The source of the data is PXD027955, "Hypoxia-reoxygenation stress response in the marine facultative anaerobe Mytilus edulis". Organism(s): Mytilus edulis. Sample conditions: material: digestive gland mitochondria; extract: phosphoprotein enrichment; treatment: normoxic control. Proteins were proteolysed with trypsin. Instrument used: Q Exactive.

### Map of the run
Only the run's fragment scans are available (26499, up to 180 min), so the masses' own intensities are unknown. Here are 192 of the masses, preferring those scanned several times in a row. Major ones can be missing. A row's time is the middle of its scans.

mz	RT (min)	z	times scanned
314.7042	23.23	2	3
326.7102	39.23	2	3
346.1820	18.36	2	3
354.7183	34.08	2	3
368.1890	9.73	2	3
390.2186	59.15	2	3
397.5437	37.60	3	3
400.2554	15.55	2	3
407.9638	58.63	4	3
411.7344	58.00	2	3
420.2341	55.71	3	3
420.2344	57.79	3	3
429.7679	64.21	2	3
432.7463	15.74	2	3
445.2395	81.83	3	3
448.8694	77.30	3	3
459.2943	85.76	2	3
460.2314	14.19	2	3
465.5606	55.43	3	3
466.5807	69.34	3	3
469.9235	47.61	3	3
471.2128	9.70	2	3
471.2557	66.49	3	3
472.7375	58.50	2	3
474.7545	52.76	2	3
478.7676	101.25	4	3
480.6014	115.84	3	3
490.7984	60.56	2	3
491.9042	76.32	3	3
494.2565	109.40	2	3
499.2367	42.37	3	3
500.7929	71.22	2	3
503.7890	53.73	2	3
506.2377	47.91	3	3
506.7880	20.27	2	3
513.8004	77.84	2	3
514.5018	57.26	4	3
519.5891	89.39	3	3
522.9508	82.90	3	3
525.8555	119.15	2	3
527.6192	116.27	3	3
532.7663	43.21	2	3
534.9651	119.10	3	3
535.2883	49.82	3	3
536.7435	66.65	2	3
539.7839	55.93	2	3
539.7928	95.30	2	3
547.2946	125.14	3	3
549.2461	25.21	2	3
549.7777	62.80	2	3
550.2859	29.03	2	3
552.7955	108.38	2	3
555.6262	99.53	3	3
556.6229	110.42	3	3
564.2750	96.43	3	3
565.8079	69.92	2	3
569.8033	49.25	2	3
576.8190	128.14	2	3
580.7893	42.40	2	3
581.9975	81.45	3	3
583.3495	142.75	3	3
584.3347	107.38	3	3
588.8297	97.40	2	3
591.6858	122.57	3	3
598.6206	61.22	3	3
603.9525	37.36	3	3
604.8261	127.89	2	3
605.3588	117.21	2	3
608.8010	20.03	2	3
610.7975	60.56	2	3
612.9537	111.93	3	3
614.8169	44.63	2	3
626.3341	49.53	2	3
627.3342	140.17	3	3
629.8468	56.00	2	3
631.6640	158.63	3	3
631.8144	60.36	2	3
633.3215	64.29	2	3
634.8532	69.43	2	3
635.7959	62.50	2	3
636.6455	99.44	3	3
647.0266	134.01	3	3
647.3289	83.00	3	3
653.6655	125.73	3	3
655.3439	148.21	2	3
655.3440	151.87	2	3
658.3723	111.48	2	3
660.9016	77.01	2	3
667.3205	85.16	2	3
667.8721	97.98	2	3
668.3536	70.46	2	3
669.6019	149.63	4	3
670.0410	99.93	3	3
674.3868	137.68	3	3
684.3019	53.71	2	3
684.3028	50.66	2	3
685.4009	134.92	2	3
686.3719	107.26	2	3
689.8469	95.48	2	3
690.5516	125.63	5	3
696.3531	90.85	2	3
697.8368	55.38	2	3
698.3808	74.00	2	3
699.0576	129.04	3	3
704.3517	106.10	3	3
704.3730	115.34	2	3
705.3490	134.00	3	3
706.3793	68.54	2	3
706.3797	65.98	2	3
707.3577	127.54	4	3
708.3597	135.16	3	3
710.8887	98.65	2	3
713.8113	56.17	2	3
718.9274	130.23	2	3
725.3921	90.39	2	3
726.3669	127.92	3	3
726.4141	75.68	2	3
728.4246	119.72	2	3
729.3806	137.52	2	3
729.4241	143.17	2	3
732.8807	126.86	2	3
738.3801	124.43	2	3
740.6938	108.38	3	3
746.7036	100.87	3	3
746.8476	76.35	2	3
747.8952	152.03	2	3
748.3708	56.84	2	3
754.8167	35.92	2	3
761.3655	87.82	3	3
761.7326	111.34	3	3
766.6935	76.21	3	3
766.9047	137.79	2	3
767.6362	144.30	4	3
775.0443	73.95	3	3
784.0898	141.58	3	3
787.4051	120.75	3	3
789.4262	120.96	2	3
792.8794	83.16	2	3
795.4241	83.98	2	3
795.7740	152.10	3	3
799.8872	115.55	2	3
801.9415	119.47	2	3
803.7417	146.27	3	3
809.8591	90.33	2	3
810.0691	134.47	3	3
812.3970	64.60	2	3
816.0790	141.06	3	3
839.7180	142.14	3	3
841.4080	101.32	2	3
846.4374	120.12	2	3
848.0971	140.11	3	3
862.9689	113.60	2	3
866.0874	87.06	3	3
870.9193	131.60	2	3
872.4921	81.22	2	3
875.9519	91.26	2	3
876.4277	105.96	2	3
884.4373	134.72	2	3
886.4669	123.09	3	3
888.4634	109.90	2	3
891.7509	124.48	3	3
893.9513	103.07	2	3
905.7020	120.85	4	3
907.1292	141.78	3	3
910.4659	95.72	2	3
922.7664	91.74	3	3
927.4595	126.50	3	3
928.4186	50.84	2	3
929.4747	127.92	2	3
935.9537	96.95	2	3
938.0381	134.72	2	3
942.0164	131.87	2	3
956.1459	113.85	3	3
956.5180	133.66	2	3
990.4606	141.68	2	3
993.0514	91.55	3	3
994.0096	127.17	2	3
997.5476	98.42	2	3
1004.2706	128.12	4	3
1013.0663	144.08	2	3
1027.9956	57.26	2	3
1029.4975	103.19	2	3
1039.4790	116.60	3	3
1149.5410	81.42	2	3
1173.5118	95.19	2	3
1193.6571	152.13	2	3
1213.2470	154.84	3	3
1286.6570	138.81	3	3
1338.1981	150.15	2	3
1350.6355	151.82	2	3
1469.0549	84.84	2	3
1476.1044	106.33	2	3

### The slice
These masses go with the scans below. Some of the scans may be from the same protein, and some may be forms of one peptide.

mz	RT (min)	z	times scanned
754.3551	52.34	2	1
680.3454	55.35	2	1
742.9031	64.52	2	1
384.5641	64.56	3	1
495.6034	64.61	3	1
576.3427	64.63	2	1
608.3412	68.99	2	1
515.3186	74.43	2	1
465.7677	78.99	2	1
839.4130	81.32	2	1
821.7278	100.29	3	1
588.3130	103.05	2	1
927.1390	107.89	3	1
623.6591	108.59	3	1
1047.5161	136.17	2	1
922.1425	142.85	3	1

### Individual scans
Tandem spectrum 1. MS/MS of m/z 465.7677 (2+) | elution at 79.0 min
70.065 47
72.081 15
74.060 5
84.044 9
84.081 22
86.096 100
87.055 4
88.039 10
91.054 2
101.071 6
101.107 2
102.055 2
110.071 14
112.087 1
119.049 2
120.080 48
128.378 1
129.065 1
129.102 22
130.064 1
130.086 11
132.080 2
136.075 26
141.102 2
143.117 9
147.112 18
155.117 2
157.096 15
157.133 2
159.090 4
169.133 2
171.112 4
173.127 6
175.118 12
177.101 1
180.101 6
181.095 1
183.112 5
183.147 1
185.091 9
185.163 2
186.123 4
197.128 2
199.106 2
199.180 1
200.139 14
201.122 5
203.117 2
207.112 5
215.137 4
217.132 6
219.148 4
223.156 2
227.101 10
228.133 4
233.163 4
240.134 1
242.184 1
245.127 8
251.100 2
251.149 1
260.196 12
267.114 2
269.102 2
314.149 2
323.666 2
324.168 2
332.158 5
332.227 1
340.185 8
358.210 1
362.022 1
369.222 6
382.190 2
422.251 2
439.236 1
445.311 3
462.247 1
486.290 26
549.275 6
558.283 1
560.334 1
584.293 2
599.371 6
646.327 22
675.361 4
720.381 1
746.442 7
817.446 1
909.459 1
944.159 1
Best hit: SPFIPEIK
P(correct): 99%
Interpreted peaks: 147.112 (y1) | 260.196 (y2) | 486.290 (y4) | 599.371 (y5) | 746.442 (y6) | 422.251 (y7^2) | 185.091 (b2) | 332.158 (b3) | 129.102 (y1-H2O) | 130.086 (y1-NH3) | 242.184 (y2-H2O) | 314.149 (b3-H2O) | 157.096 (a2) | 199.106 (internal PE-CO) | 217.132 (internal PF-CO) | 227.101 (internal PE) | 245.127 (internal PF) | 340.185 (internal IPE) | 358.210 (internal PFI) | 70.065 (imm(P)) | 84.044 (imm(E-H2O)) | 84.081 (imm(K-NH3)) | 86.096 (imm(L/I)) | 101.107 (imm(K)) | 102.055 (imm(E)) | 120.080 (imm(F))

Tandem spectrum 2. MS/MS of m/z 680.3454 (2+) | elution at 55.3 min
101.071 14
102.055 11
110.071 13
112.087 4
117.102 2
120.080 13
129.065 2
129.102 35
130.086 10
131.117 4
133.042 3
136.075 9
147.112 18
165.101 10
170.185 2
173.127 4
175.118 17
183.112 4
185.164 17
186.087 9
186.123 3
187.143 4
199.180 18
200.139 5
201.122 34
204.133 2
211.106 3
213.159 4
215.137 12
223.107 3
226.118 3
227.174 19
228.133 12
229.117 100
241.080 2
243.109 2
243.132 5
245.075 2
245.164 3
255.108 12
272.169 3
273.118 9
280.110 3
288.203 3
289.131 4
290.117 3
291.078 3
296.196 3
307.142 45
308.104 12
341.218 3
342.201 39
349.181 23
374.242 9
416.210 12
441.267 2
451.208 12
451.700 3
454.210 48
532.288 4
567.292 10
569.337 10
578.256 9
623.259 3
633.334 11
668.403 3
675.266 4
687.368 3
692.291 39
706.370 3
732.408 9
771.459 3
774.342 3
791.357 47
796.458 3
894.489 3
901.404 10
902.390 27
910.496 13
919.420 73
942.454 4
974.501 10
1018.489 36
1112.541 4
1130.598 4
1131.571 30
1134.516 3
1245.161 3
Best hit: VELVQVNNDSSR
P(correct): 99%
Interpreted peaks: 175.118 (y1) | 349.181 (y3) | 578.256 (y5) | 692.291 (y6) | 791.357 (y7) | 919.420 (y8) | 1018.489 (y9) | 1131.571 (y10) | 229.117 (b2) | 342.201 (b3) | 441.267 (b4) | 569.337 (b5) | 668.403 (b6) | 675.266 (y6-NH3) | 774.342 (y7-NH3) | 901.404 (y8-H2O) | 902.390 (y8-NH3) | 451.208 (y8-H2O^2) | 451.700 (y8-NH3^2) | 211.106 (b2-H2O) | 201.122 (a2) | 185.164 (internal LV-CO) | 200.139 (internal VQ-CO) | 213.159 (internal LV) | 215.137 (internal EL-CO) | 228.133 (internal VQ) | 243.132 (internal EL) | 341.218 (internal LVQ) | 101.071 (imm(Q)) | 102.055 (imm(E)) | 112.087 (imm(R-NH3))

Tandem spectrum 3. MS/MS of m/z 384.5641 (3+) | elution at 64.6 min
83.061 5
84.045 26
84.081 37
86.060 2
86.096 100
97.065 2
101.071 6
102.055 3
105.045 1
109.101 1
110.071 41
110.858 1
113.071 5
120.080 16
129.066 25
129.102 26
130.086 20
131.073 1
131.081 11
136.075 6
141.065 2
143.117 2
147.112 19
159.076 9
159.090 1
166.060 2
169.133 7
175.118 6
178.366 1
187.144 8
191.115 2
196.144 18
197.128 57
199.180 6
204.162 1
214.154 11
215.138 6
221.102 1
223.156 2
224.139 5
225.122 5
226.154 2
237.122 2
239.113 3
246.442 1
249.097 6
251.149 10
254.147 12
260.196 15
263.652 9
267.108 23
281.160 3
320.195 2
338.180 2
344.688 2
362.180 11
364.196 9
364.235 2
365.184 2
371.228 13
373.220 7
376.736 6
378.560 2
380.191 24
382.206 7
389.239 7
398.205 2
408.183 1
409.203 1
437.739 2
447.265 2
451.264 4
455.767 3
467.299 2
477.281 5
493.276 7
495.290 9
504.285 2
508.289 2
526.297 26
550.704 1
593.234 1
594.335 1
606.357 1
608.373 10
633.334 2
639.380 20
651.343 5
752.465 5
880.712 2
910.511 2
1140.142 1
Best hit: QIGTLLHELK
P(correct): 99%
Interpreted peaks: 147.112 (y1) | 260.196 (y2) | 389.239 (y3) | 526.297 (y4) | 263.652 (y4^2) | 639.380 (y5) | 320.195 (y5^2) | 752.465 (y6) | 376.736 (y6^2) | 455.767 (y8^2) | 129.102 (y1-H2O) | 130.086 (y1-NH3) | 371.228 (y3-H2O) | 508.289 (y4-H2O) | 224.139 (b2-H2O) | 225.122 (b2-NH3) | 281.160 (b3-H2O) | 382.206 (b4-H2O) | 495.290 (b5-H2O) | 608.373 (b6-H2O) | 373.220 (b7-H2O^2) | 437.739 (b8-H2O^2) | 101.071 (a1) | 214.154 (a2) | 378.560 (parent-H2O^3) | 131.081 (internal GT-CO) | 141.065 (internal GT-H2O) | 159.076 (internal GT) | 187.144 (internal TL-CO) | 197.128 (internal TL-H2O) | 215.138 (internal TL) | 223.156 (internal LH-CO) | 239.113 (internal HE-CO) | 249.097 (internal HE-H2O) | 251.149 (internal LH) | 267.108 (internal HE) | 362.180 (internal LHE-H2O) | 364.235 (internal LLH) | 380.191 (internal LHE) | 493.276 (internal LLHE) | 84.045 (imm(E-H2O)) | 84.081 (imm(K-NH3)) | 86.096 (imm(L/I)) | 102.055 (imm(E)) | 110.071 (imm(H))

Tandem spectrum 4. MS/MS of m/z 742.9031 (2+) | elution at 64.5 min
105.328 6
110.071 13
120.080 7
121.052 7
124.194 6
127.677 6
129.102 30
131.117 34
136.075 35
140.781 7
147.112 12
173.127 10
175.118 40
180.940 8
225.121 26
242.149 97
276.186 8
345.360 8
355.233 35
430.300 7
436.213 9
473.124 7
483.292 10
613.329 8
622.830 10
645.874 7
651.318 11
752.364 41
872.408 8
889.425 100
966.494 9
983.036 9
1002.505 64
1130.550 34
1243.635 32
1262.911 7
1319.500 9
Best hit: LQLQIHTFNQSR
P(correct): 99%
Interpreted peaks: 175.118 (y1) | 651.318 (y5) | 752.364 (y6) | 889.425 (y7) | 1002.505 (y8) | 1243.635 (y10) | 242.149 (b2) | 355.233 (b3) | 483.292 (b4) | 436.213 (y7-H2O^2) | 613.329 (y10-H2O^2) | 225.121 (b2-NH3) | 110.071 (imm(H)) | 120.080 (imm(F))

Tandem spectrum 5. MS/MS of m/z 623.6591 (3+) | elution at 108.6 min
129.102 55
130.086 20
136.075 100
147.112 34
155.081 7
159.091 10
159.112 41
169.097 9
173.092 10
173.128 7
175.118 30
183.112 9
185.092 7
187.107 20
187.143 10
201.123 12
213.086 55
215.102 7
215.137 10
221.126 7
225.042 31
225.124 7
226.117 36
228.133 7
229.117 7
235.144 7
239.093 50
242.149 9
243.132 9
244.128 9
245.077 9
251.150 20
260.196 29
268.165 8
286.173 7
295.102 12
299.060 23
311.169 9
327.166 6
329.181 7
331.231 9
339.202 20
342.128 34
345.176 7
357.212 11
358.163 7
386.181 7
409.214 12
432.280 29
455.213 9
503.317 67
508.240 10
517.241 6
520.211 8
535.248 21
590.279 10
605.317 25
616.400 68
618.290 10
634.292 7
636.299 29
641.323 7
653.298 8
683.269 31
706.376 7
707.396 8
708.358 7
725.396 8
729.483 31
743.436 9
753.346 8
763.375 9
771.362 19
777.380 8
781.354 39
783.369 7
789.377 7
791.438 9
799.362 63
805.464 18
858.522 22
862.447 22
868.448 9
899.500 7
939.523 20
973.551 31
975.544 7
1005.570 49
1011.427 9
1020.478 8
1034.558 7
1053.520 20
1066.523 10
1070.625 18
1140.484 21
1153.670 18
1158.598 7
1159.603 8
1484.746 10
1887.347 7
Best hit: GSFKDTYPDELLATALK
P(correct): 99%
Interpreted peaks: 147.112 (y1) | 260.196 (y2) | 331.231 (y3) | 432.280 (y4) | 503.317 (y5) | 616.400 (y6) | 729.483 (y7) | 858.522 (y8) | 973.551 (y9) | 535.248 (b5) | 636.299 (b6) | 799.362 (b7) | 1011.427 (b9) | 1140.484 (b10) | 129.102 (y1-H2O) | 130.086 (y1-NH3) | 517.241 (b5-H2O) | 618.290 (b6-H2O) | 781.354 (b7-H2O) | 771.362 (a7) | 226.117 (internal ATA-H2O) | 244.128 (internal ATA) | 268.165 (internal LAT-H2O) | 286.173 (internal LAT) | 327.166 (internal KDT-H2O) | 342.128 (internal PDE) | 345.176 (internal KDT) | 357.212 (internal LATA) | 455.213 (internal PDEL) | 508.240 (internal KDTY) | 136.075 (imm(Y))

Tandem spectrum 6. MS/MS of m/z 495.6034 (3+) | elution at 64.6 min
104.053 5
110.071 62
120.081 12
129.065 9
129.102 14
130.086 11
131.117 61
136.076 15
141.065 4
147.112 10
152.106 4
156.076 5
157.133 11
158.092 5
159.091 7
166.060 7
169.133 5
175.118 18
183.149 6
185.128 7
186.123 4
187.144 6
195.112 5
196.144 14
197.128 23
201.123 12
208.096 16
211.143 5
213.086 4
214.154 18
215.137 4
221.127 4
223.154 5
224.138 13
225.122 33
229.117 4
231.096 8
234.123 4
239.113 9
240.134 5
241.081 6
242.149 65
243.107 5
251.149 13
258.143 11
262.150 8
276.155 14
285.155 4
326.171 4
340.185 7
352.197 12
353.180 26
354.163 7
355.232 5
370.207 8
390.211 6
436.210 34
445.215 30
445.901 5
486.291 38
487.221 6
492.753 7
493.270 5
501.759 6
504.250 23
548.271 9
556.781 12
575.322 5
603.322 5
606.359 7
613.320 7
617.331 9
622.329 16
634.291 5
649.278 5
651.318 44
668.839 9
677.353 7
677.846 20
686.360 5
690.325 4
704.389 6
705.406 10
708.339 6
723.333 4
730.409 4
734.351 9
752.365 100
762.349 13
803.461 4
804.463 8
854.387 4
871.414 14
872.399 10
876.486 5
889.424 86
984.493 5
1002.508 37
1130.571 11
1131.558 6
The same neutral mass as scan 4, at another charge and at about the same time. The peaks in common include that scan's b2, b3, y1, y5, y6, y7 and y8.
Best hit: LQLQIHTFNQSR
P(correct): 99%
Interpreted peaks: 175.118 (y1) | 262.150 (y2) | 390.211 (y3) | 504.250 (y4) | 651.318 (y5) | 752.365 (y6) | 889.424 (y7) | 445.215 (y7^2) | 1002.508 (y8) | 501.759 (y8^2) | 1130.571 (y9) | 622.329 (y10^2) | 686.360 (y11^2) | 242.149 (b2) | 355.232 (b3) | 158.092 (y1-NH3) | 487.221 (y4-NH3) | 634.291 (y5-NH3) | 734.351 (y6-H2O) | 871.414 (y7-H2O) | 872.399 (y7-NH3) | 436.210 (y7-H2O^2) | 984.493 (y8-H2O) | 492.753 (y8-H2O^2) | 556.781 (y9-H2O^2) | 613.320 (y10-H2O^2) | 677.353 (y11-H2O^2) | 677.846 (y11-NH3^2) | 224.138 (b2-H2O) | 225.122 (b2-NH3) | 603.322 (b10-H2O^2) | 214.154 (a2) | 223.154 (internal IH-CO) | 239.113 (internal HT) | 243.107 (internal NQ) | 251.149 (internal IH) | 352.197 (internal IHT) | 370.207 (internal QLQ) | 110.071 (imm(H)) | 120.081 (imm(F))

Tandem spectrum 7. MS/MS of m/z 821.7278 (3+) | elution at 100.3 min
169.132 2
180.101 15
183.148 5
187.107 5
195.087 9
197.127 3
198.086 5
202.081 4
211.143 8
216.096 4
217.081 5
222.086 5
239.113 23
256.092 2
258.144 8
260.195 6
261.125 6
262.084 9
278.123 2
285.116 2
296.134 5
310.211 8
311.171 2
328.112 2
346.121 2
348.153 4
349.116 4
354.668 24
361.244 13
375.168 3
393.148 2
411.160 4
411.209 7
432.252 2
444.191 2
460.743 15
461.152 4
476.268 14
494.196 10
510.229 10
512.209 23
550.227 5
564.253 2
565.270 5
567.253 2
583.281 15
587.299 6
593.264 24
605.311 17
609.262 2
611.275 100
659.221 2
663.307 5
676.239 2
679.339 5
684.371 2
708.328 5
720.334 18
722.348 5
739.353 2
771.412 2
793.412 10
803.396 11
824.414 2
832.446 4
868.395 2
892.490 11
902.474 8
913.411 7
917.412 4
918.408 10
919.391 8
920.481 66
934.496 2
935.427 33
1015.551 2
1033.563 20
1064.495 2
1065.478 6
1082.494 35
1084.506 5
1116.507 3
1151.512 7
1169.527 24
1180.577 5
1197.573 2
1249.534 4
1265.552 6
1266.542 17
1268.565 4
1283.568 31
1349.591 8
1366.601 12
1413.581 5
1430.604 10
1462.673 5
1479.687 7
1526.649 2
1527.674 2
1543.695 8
Best hit: THGTDVPLVLM(+15.99)NSFNTDEDTLK
P(correct): 98%
Interpreted peaks: 260.195 (y2) | 361.244 (y3) | 476.268 (y4) | 605.311 (y5) | 720.334 (y6) | 935.427 (y8) | 1082.494 (y9) | 1169.527 (y10) | 1283.568 (y11) | 1430.604 (y12) | 1543.695 (y13) | 239.113 (b2) | 296.134 (b3) | 512.209 (b5) | 611.275 (b6) | 708.328 (b7) | 354.668 (b7^2) | 411.209 (b8^2) | 920.481 (b9) | 460.743 (b9^2) | 1033.563 (b10) | 587.299 (y5-H2O) | 917.412 (y8-H2O) | 918.408 (y8-NH3) | 1065.478 (y9-NH3) | 1151.512 (y10-H2O) | 1265.552 (y11-H2O) | 1266.542 (y11-NH3) | 1366.601 (y12-CH4SO) | 1413.581 (y12-NH3) | 1479.687 (y13-CH4SO) | 1526.649 (y13-NH3) | 278.123 (b3-H2O) | 494.196 (b5-H2O) | 593.264 (b6-H2O) | 803.396 (b8-H2O) | 902.474 (b9-H2O) | 1015.551 (b10-H2O) | 583.281 (a6) | 892.490 (a9) | 169.132 (internal VP-CO) | 183.148 (internal PL-CO) | 195.087 (internal HG) | 197.127 (internal VP) | 198.086 (internal NT-H2O) | 202.081 (internal NS) | 211.143 (internal PL) | 216.096 (internal NT) | 217.081 (internal TD) | 261.125 (internal LM(+15.99)) | 262.084 (internal M(+15.99)N) | 310.211 (internal VPL) | 328.112 (internal TDE-H2O) | 346.121 (internal TDE) | 349.116 (internal M(+15.99)NS) | 375.168 (internal LM(+15.99)N) | 411.160 (internal HGTD) | 461.152 (internal TDED) | 684.371 (internal PLVLM(+15.99)N)

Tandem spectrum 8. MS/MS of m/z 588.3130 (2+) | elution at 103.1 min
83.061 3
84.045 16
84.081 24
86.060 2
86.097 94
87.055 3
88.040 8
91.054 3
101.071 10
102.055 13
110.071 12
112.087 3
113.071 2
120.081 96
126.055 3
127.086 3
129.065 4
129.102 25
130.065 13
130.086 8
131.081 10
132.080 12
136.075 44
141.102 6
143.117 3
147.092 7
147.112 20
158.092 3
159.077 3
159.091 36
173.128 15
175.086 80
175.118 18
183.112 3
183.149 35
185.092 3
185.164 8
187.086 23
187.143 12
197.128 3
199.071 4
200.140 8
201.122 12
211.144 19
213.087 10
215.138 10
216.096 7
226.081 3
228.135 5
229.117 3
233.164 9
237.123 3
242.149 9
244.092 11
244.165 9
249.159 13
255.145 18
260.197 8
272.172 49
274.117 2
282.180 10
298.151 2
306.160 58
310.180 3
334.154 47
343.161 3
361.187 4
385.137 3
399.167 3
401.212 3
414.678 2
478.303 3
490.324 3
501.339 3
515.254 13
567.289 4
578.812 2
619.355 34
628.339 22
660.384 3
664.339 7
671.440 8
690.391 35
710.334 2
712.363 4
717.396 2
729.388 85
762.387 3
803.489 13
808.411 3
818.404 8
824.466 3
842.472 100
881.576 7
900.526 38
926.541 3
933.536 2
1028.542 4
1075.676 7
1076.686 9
Best hit: FWITINEPR
P(correct): 50%
Other possibilities: FWITLNEPR (prob. 50%)
These differ only by I and L, which have the same mass.
Interpreted peaks (first sequence): 175.118 (y1) | 272.172 (y2) | 401.212 (y3) | 515.254 (y4) | 628.339 (y5) | 729.388 (y6) | 842.472 (y7) | 1028.542 (y8) | 334.154 (b2) | 158.092 (y1-NH3) | 255.145 (y2-NH3) | 712.363 (y6-NH3) | 824.466 (y7-H2O) | 306.160 (a2) | 187.143 (internal IT-CO) | 197.128 (internal IT-H2O) | 200.140 (internal IN-CO) | 215.138 (internal IT) | 216.096 (internal NE-CO) | 226.081 (internal NE-H2O) | 228.135 (internal IN) | 244.092 (internal NE) | 84.045 (imm(E-H2O)) | 86.097 (imm(L/I)) | 87.055 (imm(N)) | 102.055 (imm(E)) | 112.087 (imm(R-NH3)) | 120.081 (imm(F)) | 159.091 (imm(W))

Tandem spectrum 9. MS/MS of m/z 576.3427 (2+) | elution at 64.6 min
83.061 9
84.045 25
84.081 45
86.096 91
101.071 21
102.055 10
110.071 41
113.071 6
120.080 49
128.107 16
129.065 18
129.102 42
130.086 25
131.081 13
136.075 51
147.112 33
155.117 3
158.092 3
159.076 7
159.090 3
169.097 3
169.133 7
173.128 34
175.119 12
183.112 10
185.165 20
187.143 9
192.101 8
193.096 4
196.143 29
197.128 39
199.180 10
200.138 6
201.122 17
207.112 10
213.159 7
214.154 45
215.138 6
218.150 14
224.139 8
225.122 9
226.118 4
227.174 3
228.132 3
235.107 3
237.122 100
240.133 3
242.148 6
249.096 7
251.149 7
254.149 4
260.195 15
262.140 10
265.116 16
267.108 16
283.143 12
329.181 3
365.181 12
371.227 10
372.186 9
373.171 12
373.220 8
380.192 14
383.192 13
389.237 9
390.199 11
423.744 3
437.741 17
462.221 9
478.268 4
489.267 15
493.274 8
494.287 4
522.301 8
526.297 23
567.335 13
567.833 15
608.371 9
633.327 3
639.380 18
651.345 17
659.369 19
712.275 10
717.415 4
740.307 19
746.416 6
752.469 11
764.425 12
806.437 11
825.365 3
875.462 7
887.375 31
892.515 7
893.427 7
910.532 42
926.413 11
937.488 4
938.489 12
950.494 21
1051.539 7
Same neutral mass as scan 3, at another charge and at about the same time. The peaks in common include scan 3's y1, y2, y3, y4, y5 and y6.
Best hit: QIGTLLHELK
P(correct): 99%
Interpreted peaks: 147.112 (y1) | 260.195 (y2) | 389.237 (y3) | 526.297 (y4) | 639.380 (y5) | 752.469 (y6) | 910.532 (y8) | 242.148 (b2) | 129.102 (y1-H2O) | 130.086 (y1-NH3) | 371.227 (y3-H2O) | 892.515 (y8-H2O) | 224.139 (b2-H2O) | 225.122 (b2-NH3) | 383.192 (b4-NH3) | 608.371 (b6-H2O) | 746.416 (b7-NH3) | 373.220 (b7-H2O^2) | 875.462 (b8-NH3) | 437.741 (b8-H2O^2) | 494.287 (b9-H2O^2) | 101.071 (a1) | 214.154 (a2) | 567.335 (parent-H2O^2) | 380.192 (internal LHE) | 493.274 (internal LLHE) | 84.045 (imm(E-H2O)) | 84.081 (imm(K-NH3)) | 86.096 (imm(L/I)) | 102.055 (imm(E)) | 110.071 (imm(H)) | 567.833 (parent-H2O^2+i)

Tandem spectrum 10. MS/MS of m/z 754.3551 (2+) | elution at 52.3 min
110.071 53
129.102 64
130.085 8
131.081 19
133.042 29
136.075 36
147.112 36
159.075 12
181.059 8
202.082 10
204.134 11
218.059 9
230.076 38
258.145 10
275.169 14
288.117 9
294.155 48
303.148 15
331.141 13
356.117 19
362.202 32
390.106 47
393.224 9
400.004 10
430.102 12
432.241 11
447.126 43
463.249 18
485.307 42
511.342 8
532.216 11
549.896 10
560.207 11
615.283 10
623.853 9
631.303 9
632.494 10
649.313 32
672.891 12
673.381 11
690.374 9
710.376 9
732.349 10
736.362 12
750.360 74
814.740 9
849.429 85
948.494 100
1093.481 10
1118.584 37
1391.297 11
Best hit: NDC(+57.02)GIVVTGETSAGK
P(correct): 99%
Interpreted peaks: 147.112 (y1) | 204.134 (y2) | 275.169 (y3) | 362.202 (y4) | 463.249 (y5) | 649.313 (y7) | 750.360 (y8) | 849.429 (y9) | 948.494 (y10) | 230.076 (b2) | 390.106 (b3) | 447.126 (b4) | 560.207 (b5) | 129.102 (y1-H2O) | 130.085 (y1-NH3) | 258.145 (y3-NH3) | 631.303 (y7-H2O) | 732.349 (y8-H2O) | 430.102 (b4-NH3) | 202.082 (a2) | 532.216 (a5) | 131.081 (internal TG-CO) | 159.075 (internal TG) | 218.059 (internal C(+57.02)G) | 288.117 (internal TGE) | 331.141 (internal C(+57.02)GI) | 133.042 (imm(C(cam)))

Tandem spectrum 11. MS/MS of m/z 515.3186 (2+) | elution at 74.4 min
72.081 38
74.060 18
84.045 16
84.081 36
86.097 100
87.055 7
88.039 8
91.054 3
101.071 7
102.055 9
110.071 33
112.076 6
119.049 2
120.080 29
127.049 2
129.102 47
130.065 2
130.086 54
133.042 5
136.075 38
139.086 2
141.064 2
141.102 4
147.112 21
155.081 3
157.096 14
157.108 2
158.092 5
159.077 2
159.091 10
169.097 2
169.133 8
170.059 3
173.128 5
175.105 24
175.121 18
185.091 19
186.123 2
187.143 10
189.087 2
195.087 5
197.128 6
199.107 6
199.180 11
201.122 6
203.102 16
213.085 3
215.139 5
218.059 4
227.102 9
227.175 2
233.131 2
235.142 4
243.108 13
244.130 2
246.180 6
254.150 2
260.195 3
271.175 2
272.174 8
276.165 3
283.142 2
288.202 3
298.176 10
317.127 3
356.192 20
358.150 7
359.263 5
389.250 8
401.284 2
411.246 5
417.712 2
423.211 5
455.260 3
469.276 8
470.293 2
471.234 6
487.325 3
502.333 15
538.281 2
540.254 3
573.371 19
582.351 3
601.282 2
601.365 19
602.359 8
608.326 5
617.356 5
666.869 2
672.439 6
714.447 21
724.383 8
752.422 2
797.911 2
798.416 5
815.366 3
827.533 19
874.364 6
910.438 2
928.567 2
Best hit: TTLINQLVK
P(correct): 99%
Interpreted peaks: 147.112 (y1) | 246.180 (y2) | 359.263 (y3) | 487.325 (y4) | 601.365 (y5) | 714.447 (y6) | 827.533 (y7) | 928.567 (y8) | 203.102 (b2) | 129.102 (y1-H2O) | 130.086 (y1-NH3) | 470.293 (y4-NH3) | 185.091 (b2-H2O) | 298.176 (b3-H2O) | 74.060 (a1) | 175.105 (a2) | 356.192 (internal INQ) | 455.260 (internal NQLV) | 469.276 (internal LINQ) | 72.081 (imm(V)) | 84.045 (imm(Q-NH3)) | 84.081 (imm(K-NH3)) | 86.097 (imm(L/I)) | 87.055 (imm(N)) | 101.071 (imm(Q))

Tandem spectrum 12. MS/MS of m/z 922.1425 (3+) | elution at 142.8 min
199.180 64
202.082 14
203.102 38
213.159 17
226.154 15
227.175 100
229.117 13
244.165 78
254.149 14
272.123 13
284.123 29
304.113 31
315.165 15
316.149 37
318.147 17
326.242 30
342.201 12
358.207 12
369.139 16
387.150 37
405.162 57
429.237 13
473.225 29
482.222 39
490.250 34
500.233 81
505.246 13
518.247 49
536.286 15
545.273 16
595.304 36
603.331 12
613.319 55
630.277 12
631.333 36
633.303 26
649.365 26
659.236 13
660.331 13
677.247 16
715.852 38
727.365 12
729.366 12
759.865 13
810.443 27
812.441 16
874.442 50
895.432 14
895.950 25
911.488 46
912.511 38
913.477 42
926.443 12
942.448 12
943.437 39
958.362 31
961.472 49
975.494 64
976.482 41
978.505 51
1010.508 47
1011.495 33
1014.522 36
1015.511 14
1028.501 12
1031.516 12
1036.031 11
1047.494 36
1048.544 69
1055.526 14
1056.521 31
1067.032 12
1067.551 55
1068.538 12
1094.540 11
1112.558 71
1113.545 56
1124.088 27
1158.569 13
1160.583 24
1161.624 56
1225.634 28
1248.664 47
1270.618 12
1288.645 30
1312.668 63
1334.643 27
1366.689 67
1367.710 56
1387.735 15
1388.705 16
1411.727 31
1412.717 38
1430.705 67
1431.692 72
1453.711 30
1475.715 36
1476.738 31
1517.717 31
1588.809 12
Best hit: TTSDLLIVMSNLYSLHTGALQM(+15.99)NPK at M+1
P(correct): 80%
Other possibilities: TTSDLLIVMSN(+0.98)LYSLHTGALQM(+15.99)NPK (prob. 15%)
The extra dalton could be deamidation or an isotope peak.
Interpreted peaks (first sequence): 244.165 (y2) | 358.207 (y3) | 505.246 (y4) | 633.303 (y5) | 874.442 (y8) | 975.494 (y9) | 1112.558 (y10) | 1225.634 (y11) | 613.319 (y11^2) | 1312.668 (y12) | 1475.715 (y13) | 1588.809 (y14) | 895.432 (y16^2) | 1010.508 (y18^2) | 1067.032 (y19^2) | 203.102 (b2) | 405.162 (b4) | 518.247 (b5) | 631.333 (b6) | 226.154 (y2-H2O) | 729.366 (y6-NH3) | 810.443 (y8-CH4SO) | 911.488 (y9-CH4SO) | 1094.540 (y10-H2O) | 1248.664 (y12-CH4SO) | 1411.727 (y13-CH4SO) | 978.505 (y18-CH4SO^2) | 272.123 (b3-H2O) | 387.150 (b4-H2O) | 500.233 (b5-H2O) | 1158.569 (b11-NH3) | 490.250 (a5) | 603.331 (a6) | 304.113 (internal TSD) | 315.165 (internal SNL) | 316.149 (internal SDL) | 318.147 (internal VMS) | 326.242 (internal LIV) | 342.201 (internal DLL) | 429.237 (internal SDLL)

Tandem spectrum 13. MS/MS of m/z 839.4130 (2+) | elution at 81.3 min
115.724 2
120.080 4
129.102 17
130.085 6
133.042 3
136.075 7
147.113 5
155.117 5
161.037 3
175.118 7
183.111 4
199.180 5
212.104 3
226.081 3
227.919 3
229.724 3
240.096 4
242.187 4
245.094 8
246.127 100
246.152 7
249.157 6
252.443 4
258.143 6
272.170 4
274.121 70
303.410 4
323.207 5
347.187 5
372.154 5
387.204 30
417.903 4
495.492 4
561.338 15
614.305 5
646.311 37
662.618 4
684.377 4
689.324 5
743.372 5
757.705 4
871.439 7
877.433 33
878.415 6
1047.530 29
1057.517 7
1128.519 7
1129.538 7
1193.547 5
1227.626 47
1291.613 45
Best hit: C(+57.02)LIPM(+15.99)GITSENVAEK
P(correct): 90%
Interpreted peaks: 147.113 (y1) | 347.187 (y3) | 877.433 (y8) | 1047.530 (y10) | 1291.613 (y12) | 646.311 (y12^2) | 274.121 (b2) | 387.204 (b3) | 129.102 (y1-H2O) | 130.085 (y1-NH3) | 258.143 (y2-H2O) | 1227.626 (y12-CH4SO) | 133.042 (a1) | 246.127 (a2) | 245.094 (internal PM(+15.99))

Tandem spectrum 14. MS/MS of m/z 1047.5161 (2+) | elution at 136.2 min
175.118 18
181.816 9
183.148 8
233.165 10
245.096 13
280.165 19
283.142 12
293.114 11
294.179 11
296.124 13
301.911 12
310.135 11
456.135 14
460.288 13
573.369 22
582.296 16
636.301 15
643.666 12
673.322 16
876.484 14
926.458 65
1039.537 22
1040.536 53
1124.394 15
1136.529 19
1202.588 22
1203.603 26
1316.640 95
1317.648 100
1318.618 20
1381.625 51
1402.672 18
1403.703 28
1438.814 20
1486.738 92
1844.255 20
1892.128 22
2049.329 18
Best hit: GSSDFLGINYYTSDIATLR at M+1
P(correct): 99%
Interpreted peaks: 175.118 (y1) | 460.288 (y4) | 573.369 (y5) | 876.484 (y8) | 1039.537 (y9) | 1202.588 (y10) | 1316.640 (y11) | 1486.738 (y13) | 1318.618 (b12) | 1040.536 (y9+i) | 1317.648 (y11+i)

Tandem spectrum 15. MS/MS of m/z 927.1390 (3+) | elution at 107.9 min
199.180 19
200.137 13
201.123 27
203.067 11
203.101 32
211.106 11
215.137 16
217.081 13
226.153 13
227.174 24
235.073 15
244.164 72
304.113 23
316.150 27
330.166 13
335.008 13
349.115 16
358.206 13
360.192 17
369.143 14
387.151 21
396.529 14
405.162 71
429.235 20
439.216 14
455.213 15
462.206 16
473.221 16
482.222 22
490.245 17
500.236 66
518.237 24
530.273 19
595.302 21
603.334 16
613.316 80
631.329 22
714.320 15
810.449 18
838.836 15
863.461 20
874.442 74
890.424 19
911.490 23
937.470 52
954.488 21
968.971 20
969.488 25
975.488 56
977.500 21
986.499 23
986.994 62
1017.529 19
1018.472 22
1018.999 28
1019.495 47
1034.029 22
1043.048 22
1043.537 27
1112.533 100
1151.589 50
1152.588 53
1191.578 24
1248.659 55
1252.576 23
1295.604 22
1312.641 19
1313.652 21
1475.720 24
Best hit: TTSDLLIVM(+15.99)SNLYSLHTGALQM(+15.99)NPK
P(correct): 99%
Interpreted peaks: 244.164 (y2) | 358.206 (y3) | 874.442 (y8) | 975.488 (y9) | 1112.533 (y10) | 613.316 (y11^2) | 1312.641 (y12) | 1475.720 (y13) | 968.971 (y17^2) | 203.101 (b2) | 405.162 (b4) | 518.237 (b5) | 631.329 (b6) | 1191.578 (b11) | 1017.529 (b19^2) | 226.153 (y2-H2O) | 911.490 (y9-CH4SO) | 1248.659 (y12-CH4SO) | 387.151 (b4-H2O) | 500.236 (b5-H2O) | 490.245 (a5) | 603.334 (a6) | 304.113 (internal TSD) | 316.150 (internal SDL) | 349.115 (internal M(+15.99)SN) | 360.192 (internal IVM(+15.99)) | 429.235 (internal SDLL) | 1313.652 (y12+i)

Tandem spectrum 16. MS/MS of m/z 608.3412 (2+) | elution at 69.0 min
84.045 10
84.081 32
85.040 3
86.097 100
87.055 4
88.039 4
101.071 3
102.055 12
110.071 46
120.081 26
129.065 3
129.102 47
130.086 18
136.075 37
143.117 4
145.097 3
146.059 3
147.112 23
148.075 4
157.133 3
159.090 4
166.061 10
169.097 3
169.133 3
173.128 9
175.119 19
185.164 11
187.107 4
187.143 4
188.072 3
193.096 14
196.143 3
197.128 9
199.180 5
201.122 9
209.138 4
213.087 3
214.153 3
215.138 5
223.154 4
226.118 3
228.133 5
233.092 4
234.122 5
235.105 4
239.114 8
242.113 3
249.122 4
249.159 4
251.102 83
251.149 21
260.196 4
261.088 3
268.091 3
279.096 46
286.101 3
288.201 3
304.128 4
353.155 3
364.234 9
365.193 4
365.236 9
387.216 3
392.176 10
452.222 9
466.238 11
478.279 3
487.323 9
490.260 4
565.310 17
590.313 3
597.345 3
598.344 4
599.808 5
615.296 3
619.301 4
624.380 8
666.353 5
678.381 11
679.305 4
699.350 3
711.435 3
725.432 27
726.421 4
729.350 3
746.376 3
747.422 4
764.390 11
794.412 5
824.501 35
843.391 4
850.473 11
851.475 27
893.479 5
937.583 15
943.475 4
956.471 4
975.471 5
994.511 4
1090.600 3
Best hit: DYIVTHNLIK
P(correct): 99%
Interpreted peaks: 147.112 (y1) | 260.196 (y2) | 487.323 (y4) | 624.380 (y5) | 725.432 (y6) | 824.501 (y7) | 937.583 (y8) | 279.096 (b2) | 392.176 (b3) | 729.350 (b6) | 843.391 (b7) | 956.471 (b8) | 129.102 (y1-H2O) | 130.086 (y1-NH3) | 261.088 (b2-H2O) | 88.039 (a1) | 251.102 (a2) | 173.128 (internal VT-CO) | 201.122 (internal VT) | 228.133 (internal NL) | 239.114 (internal TH) | 353.155 (internal THN) | 365.193 (internal HNL) | 452.222 (internal VTHN) | 466.238 (internal THNL) | 478.279 (internal HNLI) | 84.081 (imm(K-NH3)) | 86.097 (imm(L/I)) | 87.055 (imm(N)) | 110.071 (imm(H)) | 136.075 (imm(Y))

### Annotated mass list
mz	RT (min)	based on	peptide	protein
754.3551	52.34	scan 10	NDC(+57.02)GIVVTGETSAGK	G domain-containing protein (A0A8S3U699)
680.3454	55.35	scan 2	VELVQVNNDSSR	cGMP-dependent protein kinase (A0A8S3QXK2)
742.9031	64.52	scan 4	LQLQIHTFNQSR	UTP--glucose-1-phosphate uridylyltransferase (A0A8S3VF90)
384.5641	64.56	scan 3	QIGTLLHELK	ACAA1 (A0A8S3Q8A2)
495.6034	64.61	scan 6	LQLQIHTFNQSR	UTP--glucose-1-phosphate uridylyltransferase (A0A8S3VF90)
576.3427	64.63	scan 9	QIGTLLHELK	ACAA1 (A0A8S3Q8A2)
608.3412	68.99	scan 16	DYIVTHNLIK	beta-glucosidase (A0A8S3RN05)
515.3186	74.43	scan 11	TTLINQLVK	G domain-containing protein (A0A8S3U699)
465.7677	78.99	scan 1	SPFIPEIK	cGMP-dependent protein kinase (A0A8S3QXK2)
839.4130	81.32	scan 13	C(+57.02)LIPM(+15.99)GITSENVAEK	ACAA1 (A0A8S3Q8A2)
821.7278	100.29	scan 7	THGTDVPLVLM(+15.99)NSFNTDEDTLK	UTP--glucose-1-phosphate uridylyltransferase (A0A8S3VF90)
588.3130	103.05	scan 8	FWITINEPR (I or L uncertain)	a variant or close relative of beta-glucosidase (A0A8S3RN05)
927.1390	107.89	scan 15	TTSDLLIVM(+15.99)SNLYSLHTGALQM(+15.99)NPK	UTP--glucose-1-phosphate uridylyltransferase (A0A8S3VF90)
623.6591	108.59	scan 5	GSFKDTYPDELLATALK	ACAA1 (A0A8S3Q8A2)
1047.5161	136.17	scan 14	GSSDFLGINYYTSDIATLR at M+1	beta-glucosidase (A0A8S3RN05)
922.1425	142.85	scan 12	TTSDLLIVMSNLYSLHTGALQM(+15.99)NPK at M+1 (uncertain)	UTP--glucose-1-phosphate uridylyltransferase (A0A8S3VF90)

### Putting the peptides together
- Scans 1 and 2: 2 peptides of cGMP-dependent protein kinase (MEDL_14215, A0A8S3QXK2). These scans cover residues 155-166 and 415-422 of its 452 residues.
- Scans 3, 5, 9 and 13: 3 peptides of ACAA1 (MEDL_8492, A0A8S3Q8A2). These scans cover residues 53-69, 176-190 and 384-393 of its 422 residues.
- Scans 4, 6, 7, 12 and 15: 3 peptides of UTP--glucose-1-phosphate uridylyltransferase (MEDL_63916, A0A8S3VF90). These scans cover residues 98-119, 127-138 and 339-363 of its 450 residues.
- Scans 8, 14 and 16: 3 peptides of beta-glucosidase (MEDL_24477, A0A8S3RN05) or of its close relatives.
- Scans 10 and 11: 2 peptides of G domain-containing protein (MEDL_53622, A0A8S3U699). These scans cover residues 127-150 of its 649 residues.